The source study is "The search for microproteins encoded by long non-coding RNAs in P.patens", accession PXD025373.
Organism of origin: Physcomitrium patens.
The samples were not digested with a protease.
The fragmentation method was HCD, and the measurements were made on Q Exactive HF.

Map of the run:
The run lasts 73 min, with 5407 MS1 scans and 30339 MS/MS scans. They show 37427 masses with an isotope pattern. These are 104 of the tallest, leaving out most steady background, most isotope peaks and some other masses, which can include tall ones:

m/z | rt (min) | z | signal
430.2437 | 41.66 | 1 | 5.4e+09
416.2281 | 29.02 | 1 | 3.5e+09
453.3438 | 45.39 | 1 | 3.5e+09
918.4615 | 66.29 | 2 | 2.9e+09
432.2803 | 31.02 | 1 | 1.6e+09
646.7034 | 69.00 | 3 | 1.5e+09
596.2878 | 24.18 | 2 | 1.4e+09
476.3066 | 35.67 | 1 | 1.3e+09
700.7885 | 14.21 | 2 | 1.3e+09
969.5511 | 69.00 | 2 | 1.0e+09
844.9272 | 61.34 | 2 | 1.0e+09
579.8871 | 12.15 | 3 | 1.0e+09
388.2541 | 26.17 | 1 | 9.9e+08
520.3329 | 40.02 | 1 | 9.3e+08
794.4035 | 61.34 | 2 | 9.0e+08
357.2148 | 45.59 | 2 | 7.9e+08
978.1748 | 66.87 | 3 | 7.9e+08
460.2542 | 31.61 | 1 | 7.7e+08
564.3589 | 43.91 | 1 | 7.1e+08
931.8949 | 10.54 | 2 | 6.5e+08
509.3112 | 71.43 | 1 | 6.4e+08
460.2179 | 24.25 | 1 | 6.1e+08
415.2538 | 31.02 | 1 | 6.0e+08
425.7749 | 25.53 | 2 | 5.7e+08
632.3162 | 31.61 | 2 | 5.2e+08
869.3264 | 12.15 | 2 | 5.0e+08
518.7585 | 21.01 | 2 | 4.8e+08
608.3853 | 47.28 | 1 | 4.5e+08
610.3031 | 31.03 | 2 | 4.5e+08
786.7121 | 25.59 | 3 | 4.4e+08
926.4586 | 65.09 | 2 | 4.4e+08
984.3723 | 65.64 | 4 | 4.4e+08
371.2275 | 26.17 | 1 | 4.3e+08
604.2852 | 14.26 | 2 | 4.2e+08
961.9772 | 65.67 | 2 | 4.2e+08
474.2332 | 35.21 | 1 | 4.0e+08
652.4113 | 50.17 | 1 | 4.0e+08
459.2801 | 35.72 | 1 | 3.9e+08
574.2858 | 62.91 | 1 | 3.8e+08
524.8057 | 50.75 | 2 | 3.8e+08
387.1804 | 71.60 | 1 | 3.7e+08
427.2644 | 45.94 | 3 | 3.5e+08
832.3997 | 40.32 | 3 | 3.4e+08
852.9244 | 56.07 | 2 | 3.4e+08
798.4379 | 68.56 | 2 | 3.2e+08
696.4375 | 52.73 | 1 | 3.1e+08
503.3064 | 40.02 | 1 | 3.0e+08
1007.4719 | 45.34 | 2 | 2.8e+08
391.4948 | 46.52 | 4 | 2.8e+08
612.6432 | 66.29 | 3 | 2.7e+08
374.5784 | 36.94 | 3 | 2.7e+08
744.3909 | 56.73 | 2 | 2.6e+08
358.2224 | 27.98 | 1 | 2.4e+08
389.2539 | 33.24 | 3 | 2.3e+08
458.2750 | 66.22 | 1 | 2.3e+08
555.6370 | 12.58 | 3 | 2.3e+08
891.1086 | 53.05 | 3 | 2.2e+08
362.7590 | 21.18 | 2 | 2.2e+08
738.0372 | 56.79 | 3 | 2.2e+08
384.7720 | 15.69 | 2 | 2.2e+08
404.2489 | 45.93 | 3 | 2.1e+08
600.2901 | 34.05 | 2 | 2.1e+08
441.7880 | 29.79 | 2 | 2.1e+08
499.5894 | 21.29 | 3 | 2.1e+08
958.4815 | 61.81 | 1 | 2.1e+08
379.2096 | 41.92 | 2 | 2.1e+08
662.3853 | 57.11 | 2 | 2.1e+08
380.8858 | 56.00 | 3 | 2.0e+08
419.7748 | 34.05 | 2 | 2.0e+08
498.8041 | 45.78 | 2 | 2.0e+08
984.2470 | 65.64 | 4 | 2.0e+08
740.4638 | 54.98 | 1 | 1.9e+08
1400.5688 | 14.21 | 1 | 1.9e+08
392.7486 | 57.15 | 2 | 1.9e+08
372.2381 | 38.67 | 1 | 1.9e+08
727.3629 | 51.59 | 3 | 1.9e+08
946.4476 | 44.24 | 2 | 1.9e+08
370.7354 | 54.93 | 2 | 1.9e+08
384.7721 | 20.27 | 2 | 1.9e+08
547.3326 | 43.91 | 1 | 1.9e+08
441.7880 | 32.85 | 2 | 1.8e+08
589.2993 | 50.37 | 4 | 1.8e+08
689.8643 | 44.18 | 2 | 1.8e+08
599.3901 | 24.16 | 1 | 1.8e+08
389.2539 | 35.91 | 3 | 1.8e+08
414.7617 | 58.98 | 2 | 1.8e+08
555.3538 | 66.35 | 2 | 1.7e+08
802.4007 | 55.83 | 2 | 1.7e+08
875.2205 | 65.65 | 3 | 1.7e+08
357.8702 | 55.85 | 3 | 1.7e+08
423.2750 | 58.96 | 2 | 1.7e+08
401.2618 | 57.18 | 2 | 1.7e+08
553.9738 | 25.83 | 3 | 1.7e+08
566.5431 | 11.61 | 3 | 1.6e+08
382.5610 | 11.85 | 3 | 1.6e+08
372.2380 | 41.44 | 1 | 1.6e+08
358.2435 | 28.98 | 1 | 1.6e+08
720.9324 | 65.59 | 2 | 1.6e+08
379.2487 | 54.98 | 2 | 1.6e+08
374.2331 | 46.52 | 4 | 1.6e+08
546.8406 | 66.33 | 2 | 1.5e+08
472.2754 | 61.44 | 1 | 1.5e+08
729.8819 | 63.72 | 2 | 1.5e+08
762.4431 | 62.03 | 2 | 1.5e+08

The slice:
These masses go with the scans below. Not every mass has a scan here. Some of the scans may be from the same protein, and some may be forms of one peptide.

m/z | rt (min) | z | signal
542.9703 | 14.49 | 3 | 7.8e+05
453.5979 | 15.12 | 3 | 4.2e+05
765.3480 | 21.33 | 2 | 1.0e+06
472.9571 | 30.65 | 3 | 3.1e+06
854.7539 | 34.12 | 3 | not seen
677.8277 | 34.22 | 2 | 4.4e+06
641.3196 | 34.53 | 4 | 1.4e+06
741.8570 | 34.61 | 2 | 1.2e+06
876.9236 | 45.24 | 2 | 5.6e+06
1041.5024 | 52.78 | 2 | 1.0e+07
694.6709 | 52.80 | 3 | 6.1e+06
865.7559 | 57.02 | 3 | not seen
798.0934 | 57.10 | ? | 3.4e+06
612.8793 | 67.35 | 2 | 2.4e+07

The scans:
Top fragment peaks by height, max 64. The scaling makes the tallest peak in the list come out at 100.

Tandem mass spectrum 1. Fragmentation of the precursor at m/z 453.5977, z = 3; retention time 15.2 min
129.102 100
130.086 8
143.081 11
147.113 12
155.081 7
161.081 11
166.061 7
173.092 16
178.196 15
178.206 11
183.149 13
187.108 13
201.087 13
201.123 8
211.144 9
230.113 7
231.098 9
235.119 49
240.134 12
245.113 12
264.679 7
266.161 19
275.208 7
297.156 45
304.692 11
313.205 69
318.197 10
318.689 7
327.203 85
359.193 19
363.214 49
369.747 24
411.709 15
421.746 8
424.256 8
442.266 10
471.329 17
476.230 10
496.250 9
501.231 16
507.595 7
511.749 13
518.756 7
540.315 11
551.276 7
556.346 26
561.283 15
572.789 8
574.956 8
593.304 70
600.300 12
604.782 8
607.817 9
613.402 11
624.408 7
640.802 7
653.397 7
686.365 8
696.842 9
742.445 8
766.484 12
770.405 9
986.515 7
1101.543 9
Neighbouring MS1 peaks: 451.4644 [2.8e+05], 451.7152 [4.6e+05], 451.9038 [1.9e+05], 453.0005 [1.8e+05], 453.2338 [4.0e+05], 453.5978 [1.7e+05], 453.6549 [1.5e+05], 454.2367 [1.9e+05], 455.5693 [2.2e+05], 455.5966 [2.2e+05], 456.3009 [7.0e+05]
Proposed peptides:
  KKGEIPIPHKPD	0.99
Source protein: Water stress and hypersensitive response domain-containing protein (LOC112276805, A9T7E0)
Assignments:
y2	231.098
y3	359.193
y4	496.250
y5	593.304
y5 2+	297.156
b2 2+	129.102
b5	556.346
b6	653.397
b6 2+	327.203
b7	766.484
b6-H2O 2+	318.197
b6-NH3 2+	318.689
internal PHK	363.214

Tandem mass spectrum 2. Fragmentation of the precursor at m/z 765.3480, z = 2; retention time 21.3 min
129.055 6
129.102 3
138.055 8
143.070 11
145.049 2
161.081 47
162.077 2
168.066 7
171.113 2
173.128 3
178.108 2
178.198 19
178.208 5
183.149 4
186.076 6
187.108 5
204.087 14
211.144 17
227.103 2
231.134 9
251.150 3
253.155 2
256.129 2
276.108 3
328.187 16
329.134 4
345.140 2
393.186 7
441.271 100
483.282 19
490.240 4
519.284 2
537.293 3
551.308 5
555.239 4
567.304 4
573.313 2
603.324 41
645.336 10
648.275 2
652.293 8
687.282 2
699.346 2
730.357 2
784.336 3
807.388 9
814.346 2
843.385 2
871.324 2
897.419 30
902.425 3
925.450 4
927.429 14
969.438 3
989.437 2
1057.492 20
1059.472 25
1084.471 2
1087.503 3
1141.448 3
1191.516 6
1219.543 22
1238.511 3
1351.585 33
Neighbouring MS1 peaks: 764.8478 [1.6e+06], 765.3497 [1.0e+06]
Proposed peptides: no peptide assigned

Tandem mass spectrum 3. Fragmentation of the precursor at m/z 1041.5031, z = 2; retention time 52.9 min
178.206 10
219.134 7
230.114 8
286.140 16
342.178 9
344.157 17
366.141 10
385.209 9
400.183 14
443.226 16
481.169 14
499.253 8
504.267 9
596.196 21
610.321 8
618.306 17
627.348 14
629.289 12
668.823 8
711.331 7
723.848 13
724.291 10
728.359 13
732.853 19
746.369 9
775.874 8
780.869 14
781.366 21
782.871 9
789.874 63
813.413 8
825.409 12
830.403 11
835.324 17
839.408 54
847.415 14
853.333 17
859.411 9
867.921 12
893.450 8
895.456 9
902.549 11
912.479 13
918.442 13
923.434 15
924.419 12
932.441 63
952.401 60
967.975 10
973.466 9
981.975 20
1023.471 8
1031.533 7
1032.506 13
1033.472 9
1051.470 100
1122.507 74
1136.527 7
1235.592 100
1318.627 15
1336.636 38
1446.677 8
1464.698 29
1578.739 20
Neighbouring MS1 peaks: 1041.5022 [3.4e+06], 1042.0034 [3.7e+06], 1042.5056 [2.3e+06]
Proposed peptides:
  [+42.0106]-ADHDDKEVVALTQNVGEVT	0.99
Source protein: Water stress and hypersensitive response domain-containing protein (LOC112276805, A9T7E0)
Assignments:
y2	219.134
y5	504.267
y6	618.306
y7	746.369
y8	847.415
y10	1031.533
b3	366.141
b4	481.169
b5	596.196
b6	724.291
b7	853.333
b8	952.401
b9	1051.470
b10	1122.507
b11	1235.592
b12	1336.636
b12 2+	668.823
b13	1464.698
b13 2+	732.853
b14	1578.739
b14 2+	789.874
b15 2+	839.408
b16 2+	867.921
b17 2+	932.441
b18 2+	981.975
y7-H2O	728.359
b7-H2O	835.324
b12-H2O	1318.627
b13-H2O	1446.677
b13-H2O 2+	723.848
b14-H2O 2+	780.869
b14-NH3 2+	781.366
b16-NH3 2+	859.411
b17-H2O 2+	923.434
b18-NH3 2+	973.466
a9	1023.471
parent-H2O 2+	1032.506
internal TQ	230.114
internal VGE	286.140
internal QNV	342.178
internal TQN	344.157
internal VGEV	385.209
internal NVGE	400.183
internal TQNV	443.226

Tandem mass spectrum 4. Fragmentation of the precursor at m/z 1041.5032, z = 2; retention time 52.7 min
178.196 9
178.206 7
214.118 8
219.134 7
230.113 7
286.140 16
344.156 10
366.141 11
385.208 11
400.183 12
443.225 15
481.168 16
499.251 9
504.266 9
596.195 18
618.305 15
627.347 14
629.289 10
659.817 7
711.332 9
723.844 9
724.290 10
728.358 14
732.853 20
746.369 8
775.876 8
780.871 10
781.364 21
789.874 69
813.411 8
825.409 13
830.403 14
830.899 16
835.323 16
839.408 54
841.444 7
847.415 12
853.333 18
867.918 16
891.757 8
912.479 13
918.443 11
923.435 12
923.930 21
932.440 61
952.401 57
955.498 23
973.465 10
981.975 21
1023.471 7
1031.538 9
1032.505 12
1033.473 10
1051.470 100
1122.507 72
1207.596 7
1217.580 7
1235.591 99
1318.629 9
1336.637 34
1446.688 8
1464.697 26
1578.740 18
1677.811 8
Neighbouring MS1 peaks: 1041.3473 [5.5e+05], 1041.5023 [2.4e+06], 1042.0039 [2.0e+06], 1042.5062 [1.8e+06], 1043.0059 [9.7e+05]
The same precursor as scan 3 and at about the same time. Shared peaks include scan 3's b17 2+, b18 2+, y2, y5, y6, y7, y8 and y10.
Proposed peptides:
  [+42.0106]-ADHDDKEVVALTQNVGEVT	0.99
Source protein: Water stress and hypersensitive response domain-containing protein (LOC112276805, A9T7E0)
Assignments:
y2	219.134
y5	504.266
y6	618.305
y7	746.369
y8	847.415
y10	1031.538
b3	366.141
b4	481.168
b5	596.195
b6	724.290
b7	853.333
b8	952.401
b9	1051.470
b10	1122.507
b11	1235.591
b12	1336.637
b13	1464.697
b13 2+	732.853
b14	1578.740
b14 2+	789.874
b15	1677.811
b15 2+	839.408
b16 2+	867.918
b17 2+	932.440
b18 2+	981.975
y7-H2O	728.358
b7-H2O	835.323
b11-H2O	1217.580
b12-H2O	1318.629
b12-H2O 2+	659.817
b13-H2O	1446.688
b13-H2O 2+	723.844
b14-H2O 2+	780.871
b14-NH3 2+	781.364
b15-NH3 2+	830.899
b17-H2O 2+	923.435
b17-NH3 2+	923.930
b18-NH3 2+	973.465
a9	1023.471
a11	1207.596
parent-H2O 2+	1032.505
internal NV	214.118
internal TQ	230.113
internal VGE	286.140
internal TQN	344.156
internal VGEV	385.208
internal NVGE	400.183
internal TQNV	443.225

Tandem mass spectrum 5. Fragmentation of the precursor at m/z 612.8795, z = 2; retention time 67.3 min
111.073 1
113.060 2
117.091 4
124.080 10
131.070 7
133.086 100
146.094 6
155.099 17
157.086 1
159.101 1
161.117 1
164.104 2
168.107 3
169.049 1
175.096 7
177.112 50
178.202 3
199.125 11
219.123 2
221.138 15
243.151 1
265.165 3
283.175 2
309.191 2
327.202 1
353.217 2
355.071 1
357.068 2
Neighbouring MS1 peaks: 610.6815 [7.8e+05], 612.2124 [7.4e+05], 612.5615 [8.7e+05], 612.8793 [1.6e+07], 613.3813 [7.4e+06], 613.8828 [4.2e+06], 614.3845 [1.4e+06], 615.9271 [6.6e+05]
Proposed peptides: unknown

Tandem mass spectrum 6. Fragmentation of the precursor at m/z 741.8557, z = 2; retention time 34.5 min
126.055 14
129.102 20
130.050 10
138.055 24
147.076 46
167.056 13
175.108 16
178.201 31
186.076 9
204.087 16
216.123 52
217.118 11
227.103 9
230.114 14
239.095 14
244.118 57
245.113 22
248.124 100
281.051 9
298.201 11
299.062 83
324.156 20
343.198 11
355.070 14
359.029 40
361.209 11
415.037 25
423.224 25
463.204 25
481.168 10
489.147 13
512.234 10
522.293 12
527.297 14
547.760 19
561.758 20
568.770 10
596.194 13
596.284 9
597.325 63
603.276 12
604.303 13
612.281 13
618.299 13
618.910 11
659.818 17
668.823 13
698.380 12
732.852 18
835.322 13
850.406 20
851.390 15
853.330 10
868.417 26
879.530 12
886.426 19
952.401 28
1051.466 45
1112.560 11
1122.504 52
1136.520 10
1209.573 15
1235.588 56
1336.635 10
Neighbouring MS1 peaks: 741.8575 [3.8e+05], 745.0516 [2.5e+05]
Compared with scan 3, this peptide measures about 599.29 Da lighter. Recurring here: scan 3's b5, b7, b8, b9, b10, b11, b12 and b12 2+. Shifted by that mass: scan 3's y7 to 147.076 (y1 here), y8 to 248.124 (y2 here).
Proposed peptides:
  [+42.0106]-ADHDDKEVVALTQ	0.99
Source protein: Water stress and hypersensitive response domain-containing protein (LOC112276805, A9T7E0)
Assignments:
y1	147.076
y2	248.124
y3	361.209
b4	481.168
b5	596.194
b7	853.330
b8	952.401
b9	1051.466
b10	1122.504
b10 2+	561.758
b11	1235.588
b11 2+	618.299
b12	1336.635
b12 2+	668.823
y1-NH3	130.050
y2-H2O	230.114
y3-H2O	343.198
b7-H2O	835.322
b12-H2O 2+	659.818
parent-H2O 2+	732.852

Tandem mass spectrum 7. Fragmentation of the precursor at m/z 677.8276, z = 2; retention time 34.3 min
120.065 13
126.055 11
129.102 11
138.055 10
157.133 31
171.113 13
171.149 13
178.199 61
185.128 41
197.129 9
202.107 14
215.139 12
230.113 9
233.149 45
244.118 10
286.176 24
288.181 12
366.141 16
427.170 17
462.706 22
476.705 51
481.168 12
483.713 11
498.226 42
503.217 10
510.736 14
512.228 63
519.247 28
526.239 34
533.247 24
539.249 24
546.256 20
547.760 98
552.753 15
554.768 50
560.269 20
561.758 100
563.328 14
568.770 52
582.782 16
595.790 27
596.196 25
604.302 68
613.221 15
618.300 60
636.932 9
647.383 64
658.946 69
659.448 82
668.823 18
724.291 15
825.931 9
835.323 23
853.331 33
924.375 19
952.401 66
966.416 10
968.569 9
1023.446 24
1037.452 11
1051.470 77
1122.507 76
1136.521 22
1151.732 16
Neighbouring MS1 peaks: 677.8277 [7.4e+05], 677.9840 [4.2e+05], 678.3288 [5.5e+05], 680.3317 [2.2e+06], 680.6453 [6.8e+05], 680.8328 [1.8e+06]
Against scan 6, the neutral mass is about 128.06 Da lighter. Shared peaks include scan 6's b4, b5, b7, b8, b9, b10, b10 2+ and b11 2+. Moved by the same mass: that scan's y2 to 120.065 (y1 here), y3 to 233.149 (y2 here).
Proposed peptides:
  [+42.0106]-ADHDDKEVVALT	0.99
Source protein: Water stress and hypersensitive response domain-containing protein (LOC112276805, A9T7E0)
Assignments:
y1	120.065
y2	233.149
b3	366.141
b4	481.168
b5	596.196
b6	724.291
b7	853.331
b7 2+	427.170
b8	952.401
b8 2+	476.705
b9	1051.470
b9 2+	526.239
b10	1122.507
b10 2+	561.758
b11 2+	618.300
y2-H2O	215.139
y3-H2O	286.176
b7-H2O	835.323
b10-H2O 2+	552.753
parent-H2O 2+	668.823

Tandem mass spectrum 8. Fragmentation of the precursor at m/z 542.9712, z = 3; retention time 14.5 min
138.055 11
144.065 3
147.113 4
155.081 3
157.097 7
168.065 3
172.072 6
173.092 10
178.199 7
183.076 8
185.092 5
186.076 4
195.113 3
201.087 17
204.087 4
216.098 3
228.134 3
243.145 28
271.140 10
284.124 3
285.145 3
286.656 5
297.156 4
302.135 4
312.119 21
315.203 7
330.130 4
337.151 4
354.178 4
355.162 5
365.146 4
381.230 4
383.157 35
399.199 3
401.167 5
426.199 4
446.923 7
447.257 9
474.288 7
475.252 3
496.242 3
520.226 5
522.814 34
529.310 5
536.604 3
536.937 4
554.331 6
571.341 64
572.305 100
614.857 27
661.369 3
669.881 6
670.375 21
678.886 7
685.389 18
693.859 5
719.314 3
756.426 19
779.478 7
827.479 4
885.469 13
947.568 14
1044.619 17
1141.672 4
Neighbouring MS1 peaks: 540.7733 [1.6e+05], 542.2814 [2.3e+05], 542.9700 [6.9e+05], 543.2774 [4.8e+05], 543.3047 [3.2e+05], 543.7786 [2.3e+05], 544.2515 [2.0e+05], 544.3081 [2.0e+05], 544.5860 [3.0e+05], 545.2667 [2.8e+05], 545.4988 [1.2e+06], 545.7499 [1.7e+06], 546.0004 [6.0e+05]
Proposed peptides:
  GGGVQSPPPAPKPAAPAK	0.99
Source protein: Uncharacterized protein (LOC112292042, A0A2K1JD69)
Assignments:
y1	147.113
y3	315.203
y6	554.331
y8	779.478
y10	947.568
y10 2+	474.288
y11	1044.619
y11 2+	522.814
y12	1141.672
y12 2+	571.341
y13 2+	614.857
y14 2+	678.886
b3	172.072
b4	271.140
b5	399.199
y14-H2O 2+	669.881
y14-NH3 2+	670.375
a4	243.145

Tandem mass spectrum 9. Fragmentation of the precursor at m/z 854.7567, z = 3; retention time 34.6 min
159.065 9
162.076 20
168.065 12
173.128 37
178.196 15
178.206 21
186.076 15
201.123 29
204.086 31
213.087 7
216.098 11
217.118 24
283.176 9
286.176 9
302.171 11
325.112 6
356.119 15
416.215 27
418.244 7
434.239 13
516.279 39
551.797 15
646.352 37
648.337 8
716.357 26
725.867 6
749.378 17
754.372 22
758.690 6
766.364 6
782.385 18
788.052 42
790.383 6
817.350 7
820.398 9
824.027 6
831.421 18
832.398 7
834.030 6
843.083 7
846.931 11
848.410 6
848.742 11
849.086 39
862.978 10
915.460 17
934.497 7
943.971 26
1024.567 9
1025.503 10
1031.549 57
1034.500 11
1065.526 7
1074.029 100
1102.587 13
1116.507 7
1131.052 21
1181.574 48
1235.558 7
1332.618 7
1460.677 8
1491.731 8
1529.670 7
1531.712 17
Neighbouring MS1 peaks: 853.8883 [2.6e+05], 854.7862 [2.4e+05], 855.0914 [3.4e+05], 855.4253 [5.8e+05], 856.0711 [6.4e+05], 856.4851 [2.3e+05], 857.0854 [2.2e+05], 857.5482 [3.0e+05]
Proposed peptides:
  TVTNPYGHLEGYQAPGKTGTRDLS	0.99
Source protein: Pyrophosphate--fructose 6-phosphate 1-phosphotransferase subunit beta (LOC112292326, A9SVF8)
Assignments:
y6	648.337
y7	749.378
y9	934.497
y10	1031.549
y10 2+	516.279
y11	1102.587
y11 2+	551.797
y14 2+	725.867
y15 2+	790.383
y16 2+	846.931
y17 2+	915.460
y18 2+	943.971
y19 2+	1025.503
y20 2+	1074.029
y21 2+	1131.052
y21 3+	754.372
y22 2+	1181.574
y22 3+	788.052
b2	201.123
b3	302.171
b4	416.215
b12	1332.618
b13	1460.677
b14	1531.712
b14 2+	766.364
a2	173.128
parent-NH3 3+	849.086
internal TN	216.098
internal PGK	283.176

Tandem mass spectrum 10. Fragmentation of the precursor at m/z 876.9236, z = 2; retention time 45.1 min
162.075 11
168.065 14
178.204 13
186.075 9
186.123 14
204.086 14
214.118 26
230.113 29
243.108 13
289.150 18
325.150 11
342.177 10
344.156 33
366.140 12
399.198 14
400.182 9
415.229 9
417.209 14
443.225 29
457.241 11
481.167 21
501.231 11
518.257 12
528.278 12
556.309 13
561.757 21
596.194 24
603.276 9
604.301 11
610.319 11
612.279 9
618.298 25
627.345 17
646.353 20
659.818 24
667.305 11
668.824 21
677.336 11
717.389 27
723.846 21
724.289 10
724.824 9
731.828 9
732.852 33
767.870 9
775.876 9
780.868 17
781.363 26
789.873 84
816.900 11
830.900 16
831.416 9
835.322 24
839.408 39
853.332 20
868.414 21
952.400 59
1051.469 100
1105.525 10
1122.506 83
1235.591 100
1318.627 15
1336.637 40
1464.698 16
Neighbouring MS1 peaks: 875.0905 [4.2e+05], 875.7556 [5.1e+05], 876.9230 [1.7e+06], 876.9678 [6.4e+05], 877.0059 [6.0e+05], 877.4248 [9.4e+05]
Against scan 6, the neutral mass is about 270.14 Da heavier. Shared peaks include that scan's b8, b9, b10, b10 2+, b11, b11 2+, b12 and b12 2+. Moved by the same mass: scan 6's y1 to 417.209 (y4 here), y2 to 518.257 (y5 here).
Proposed peptides:
  [+42.0106]-ADHDDKEVVALTQNVG	0.99
Source protein: Water stress and hypersensitive response domain-containing protein (LOC112276805, A9T7E0)
Assignments:
y3	289.150
y4	417.209
y5	518.257
b3	366.140
b4	481.167
b5	596.194
b6	724.289
b7	853.332
b8	952.400
b9	1051.469
b10	1122.506
b10 2+	561.757
b11	1235.591
b11 2+	618.298
b12	1336.637
b12 2+	668.824
b13	1464.698
b13 2+	732.852
b14 2+	789.873
b15 2+	839.408
y4-H2O	399.198
y4-NH3	400.182
y5-NH3	501.231
b7-H2O	835.322
b12-H2O	1318.627
b12-H2O 2+	659.818
b13-H2O 2+	723.846
b14-H2O 2+	780.868
b14-NH3 2+	781.363
b15-NH3 2+	830.900
parent-NH3 2+	868.414
internal NV-CO	186.123
internal NV	214.118
internal TQ	230.113
internal QN	243.108
internal QNV	342.177
internal TQN	344.156
internal TQNV	443.225
internal LTQN	457.241

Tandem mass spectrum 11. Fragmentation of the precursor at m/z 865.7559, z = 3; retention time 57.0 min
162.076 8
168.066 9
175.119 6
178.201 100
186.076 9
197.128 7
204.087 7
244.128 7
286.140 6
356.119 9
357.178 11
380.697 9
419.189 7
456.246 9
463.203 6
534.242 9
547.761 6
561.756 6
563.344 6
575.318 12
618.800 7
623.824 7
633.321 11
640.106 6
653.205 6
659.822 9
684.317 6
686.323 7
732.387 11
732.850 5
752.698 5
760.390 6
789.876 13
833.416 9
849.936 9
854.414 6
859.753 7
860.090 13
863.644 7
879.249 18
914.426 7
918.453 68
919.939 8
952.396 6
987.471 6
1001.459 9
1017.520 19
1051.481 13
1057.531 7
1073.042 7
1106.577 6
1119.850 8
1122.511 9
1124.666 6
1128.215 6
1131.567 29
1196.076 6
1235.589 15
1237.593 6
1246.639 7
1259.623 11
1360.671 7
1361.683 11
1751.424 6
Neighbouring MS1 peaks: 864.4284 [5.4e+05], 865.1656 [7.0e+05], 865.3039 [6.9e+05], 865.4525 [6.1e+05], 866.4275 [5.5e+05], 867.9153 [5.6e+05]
Compared with scan 4, the neutral mass is about 513.25 Da heavier. Shared peaks include that scan's b8, b9, b10, b11, b13 2+ and b14 2+. Moved by the same mass: scan 4's y2 to 732.387 (y6 here), y5 to 1017.520 (y9 here), y6 to 1131.567 (y10 here), y7 to 1259.623 (y11 here), y8 to 1360.671 (y12 here).
Proposed peptides:
  [+42.0106]-ADHDDKEVVALTQNVGEVTIEDR	0.98
Source protein: Water stress and hypersensitive response domain-containing protein (LOC112276805, A9T7E0)
Assignments:
y1	175.119
y3	419.189
y5	633.321
y6	732.387
y8	918.453
y9	1017.520
y10	1131.567
y11	1259.623
y12	1360.671
b8	952.396
b9	1051.481
b10	1122.511
b10 2+	561.756
b11	1235.589
b13 2+	732.850
b14 2+	789.876
b12-H2O 2+	659.822
parent-H2O 3+	859.753
parent-NH3 3+	860.090
internal VGE	286.140
y12 iso1	1361.683

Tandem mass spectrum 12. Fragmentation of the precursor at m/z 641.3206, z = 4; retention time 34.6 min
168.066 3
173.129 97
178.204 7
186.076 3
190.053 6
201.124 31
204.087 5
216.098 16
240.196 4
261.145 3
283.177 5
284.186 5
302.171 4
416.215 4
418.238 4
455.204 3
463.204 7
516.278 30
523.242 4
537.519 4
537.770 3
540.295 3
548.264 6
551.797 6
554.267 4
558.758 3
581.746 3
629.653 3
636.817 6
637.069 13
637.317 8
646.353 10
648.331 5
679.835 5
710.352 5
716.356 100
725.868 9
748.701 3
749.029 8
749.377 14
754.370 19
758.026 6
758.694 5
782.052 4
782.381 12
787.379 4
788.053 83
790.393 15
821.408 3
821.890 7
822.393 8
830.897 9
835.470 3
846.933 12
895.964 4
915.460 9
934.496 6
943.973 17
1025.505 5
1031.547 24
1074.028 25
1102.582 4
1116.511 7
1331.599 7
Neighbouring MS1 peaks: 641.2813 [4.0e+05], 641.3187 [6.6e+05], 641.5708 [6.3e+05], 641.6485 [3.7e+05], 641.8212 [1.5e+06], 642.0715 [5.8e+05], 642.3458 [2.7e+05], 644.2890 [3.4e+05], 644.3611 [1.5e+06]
The same neutral mass as scan 9, in a different charge state and at about the same time. The peaks in common include scan 9's y15 2+, y16 2+, y17 2+, y18 2+, y19 2+, y20 2+, y21 3+ and y22 3+.
Proposed peptides:
  TVTNPYGHLEGYQAPGKTGTRDLS	0.99
Source protein: Pyrophosphate--fructose 6-phosphate 1-phosphotransferase subunit beta (LOC112292326, A9SVF8)
Assignments:
y6	648.331
y7	749.377
y9	934.496
y10	1031.547
y10 2+	516.278
y11	1102.582
y11 2+	551.797
y14 2+	725.868
y15 2+	790.393
y16 2+	846.933
y17 2+	915.460
y18 2+	943.973
y18 3+	629.653
y19 2+	1025.505
y20 2+	1074.028
y20 3+	716.356
y21 3+	754.370
y22 3+	788.053
b2	201.124
b3	302.171
b4	416.215
b22 3+	782.052
b10-NH3 2+	548.264
a2	173.129
parent-H2O 4+	636.817
parent-NH3 4+	637.069
internal TN	216.098
internal PGK	283.177
internal PYGH	455.204
parent-NH3 4+ iso1	637.317

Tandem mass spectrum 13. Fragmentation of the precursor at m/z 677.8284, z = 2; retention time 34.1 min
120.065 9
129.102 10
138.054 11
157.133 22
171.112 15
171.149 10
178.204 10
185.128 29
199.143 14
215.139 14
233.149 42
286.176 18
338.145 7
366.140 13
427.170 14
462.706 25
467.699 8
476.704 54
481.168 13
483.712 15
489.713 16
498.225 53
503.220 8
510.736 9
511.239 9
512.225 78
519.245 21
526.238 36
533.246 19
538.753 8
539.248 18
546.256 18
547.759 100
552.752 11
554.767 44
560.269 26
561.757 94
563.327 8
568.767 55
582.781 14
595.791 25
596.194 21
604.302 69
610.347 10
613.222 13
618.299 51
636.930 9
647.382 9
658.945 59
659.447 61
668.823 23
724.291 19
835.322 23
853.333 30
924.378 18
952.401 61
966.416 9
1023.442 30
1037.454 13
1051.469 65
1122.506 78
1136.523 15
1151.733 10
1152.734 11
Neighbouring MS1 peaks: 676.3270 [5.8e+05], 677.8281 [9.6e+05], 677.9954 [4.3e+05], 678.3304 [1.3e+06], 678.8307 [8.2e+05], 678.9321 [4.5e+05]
Same precursor as scan 7 and at about the same time. Shared peaks include that scan's b8 2+, b9, b9 2+, b10, b10 2+, b11 2+, y1 and y2.
Proposed peptides:
  [+42.0106]-ADHDDKEVVALT	0.99
Source protein: Water stress and hypersensitive response domain-containing protein (LOC112276805, A9T7E0)
Assignments:
y1	120.065
y2	233.149
b3	366.140
b4	481.168
b5	596.194
b6	724.291
b7	853.333
b7 2+	427.170
b8	952.401
b8 2+	476.704
b9	1051.469
b9 2+	526.238
b10	1122.506
b10 2+	561.757
b11 2+	618.299
y2-H2O	215.139
y3-H2O	286.176
b7-H2O	835.322
b8-H2O 2+	467.699
b10-H2O 2+	552.752
a3	338.145
parent-H2O 2+	668.823
internal AL-CO	157.133
internal VA	171.112
internal VV-CO	171.149
internal AL	185.128
internal VV	199.143

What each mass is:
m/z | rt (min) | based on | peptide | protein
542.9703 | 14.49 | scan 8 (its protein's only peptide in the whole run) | GGGVQSPPPAPKPAAPAK | Uncharacterized protein (A0A2K1JD69) (rests on one peptide)
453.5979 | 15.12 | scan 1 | KKGEIPIPHKPD | Water stress and hypersensitive response domain-containing protein (A9T7E0)
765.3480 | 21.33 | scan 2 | no label | -
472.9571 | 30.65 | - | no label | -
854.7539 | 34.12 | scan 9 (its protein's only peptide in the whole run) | TVTNPYGHLEGYQAPGKTGTRDLS | Pyrophosphate--fructose 6-phosphate 1-phosphotransferase subunit beta (A9SVF8) (rests on one peptide)
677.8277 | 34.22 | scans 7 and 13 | [+42.0106]-ADHDDKEVVALT | Water stress and hypersensitive response domain-containing protein (A9T7E0)
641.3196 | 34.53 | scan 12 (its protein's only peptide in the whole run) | TVTNPYGHLEGYQAPGKTGTRDLS | Pyrophosphate--fructose 6-phosphate 1-phosphotransferase subunit beta (A9SVF8) (rests on one peptide)
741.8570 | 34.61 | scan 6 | [+42.0106]-ADHDDKEVVALTQ | Water stress and hypersensitive response domain-containing protein (A9T7E0)
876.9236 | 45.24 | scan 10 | [+42.0106]-ADHDDKEVVALTQNVG | Water stress and hypersensitive response domain-containing protein (A9T7E0)
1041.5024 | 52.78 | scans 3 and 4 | [+42.0106]-ADHDDKEVVALTQNVGEVT | Water stress and hypersensitive response domain-containing protein (A9T7E0)
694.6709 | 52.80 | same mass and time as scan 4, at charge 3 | [+42.0106]-ADHDDKEVVALTQNVGEVT | Water stress and hypersensitive response domain-containing protein (A9T7E0)
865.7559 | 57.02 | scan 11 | [+42.0106]-ADHDDKEVVALTQNVGEVTIEDR | Water stress and hypersensitive response domain-containing protein (A9T7E0)
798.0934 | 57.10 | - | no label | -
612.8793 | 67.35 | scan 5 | likely an ethoxylated polymer, one of a series 44.026 Da apart in neutral mass | -

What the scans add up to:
- Scans 1, 3, 4, 6, 7, 10, 11 and 13: 6 peptides of Water stress and hypersensitive response domain-containing protein (LOC112276805, A9T7E0). These scans cover residues 2-24 and 177-188 of its 316 residues.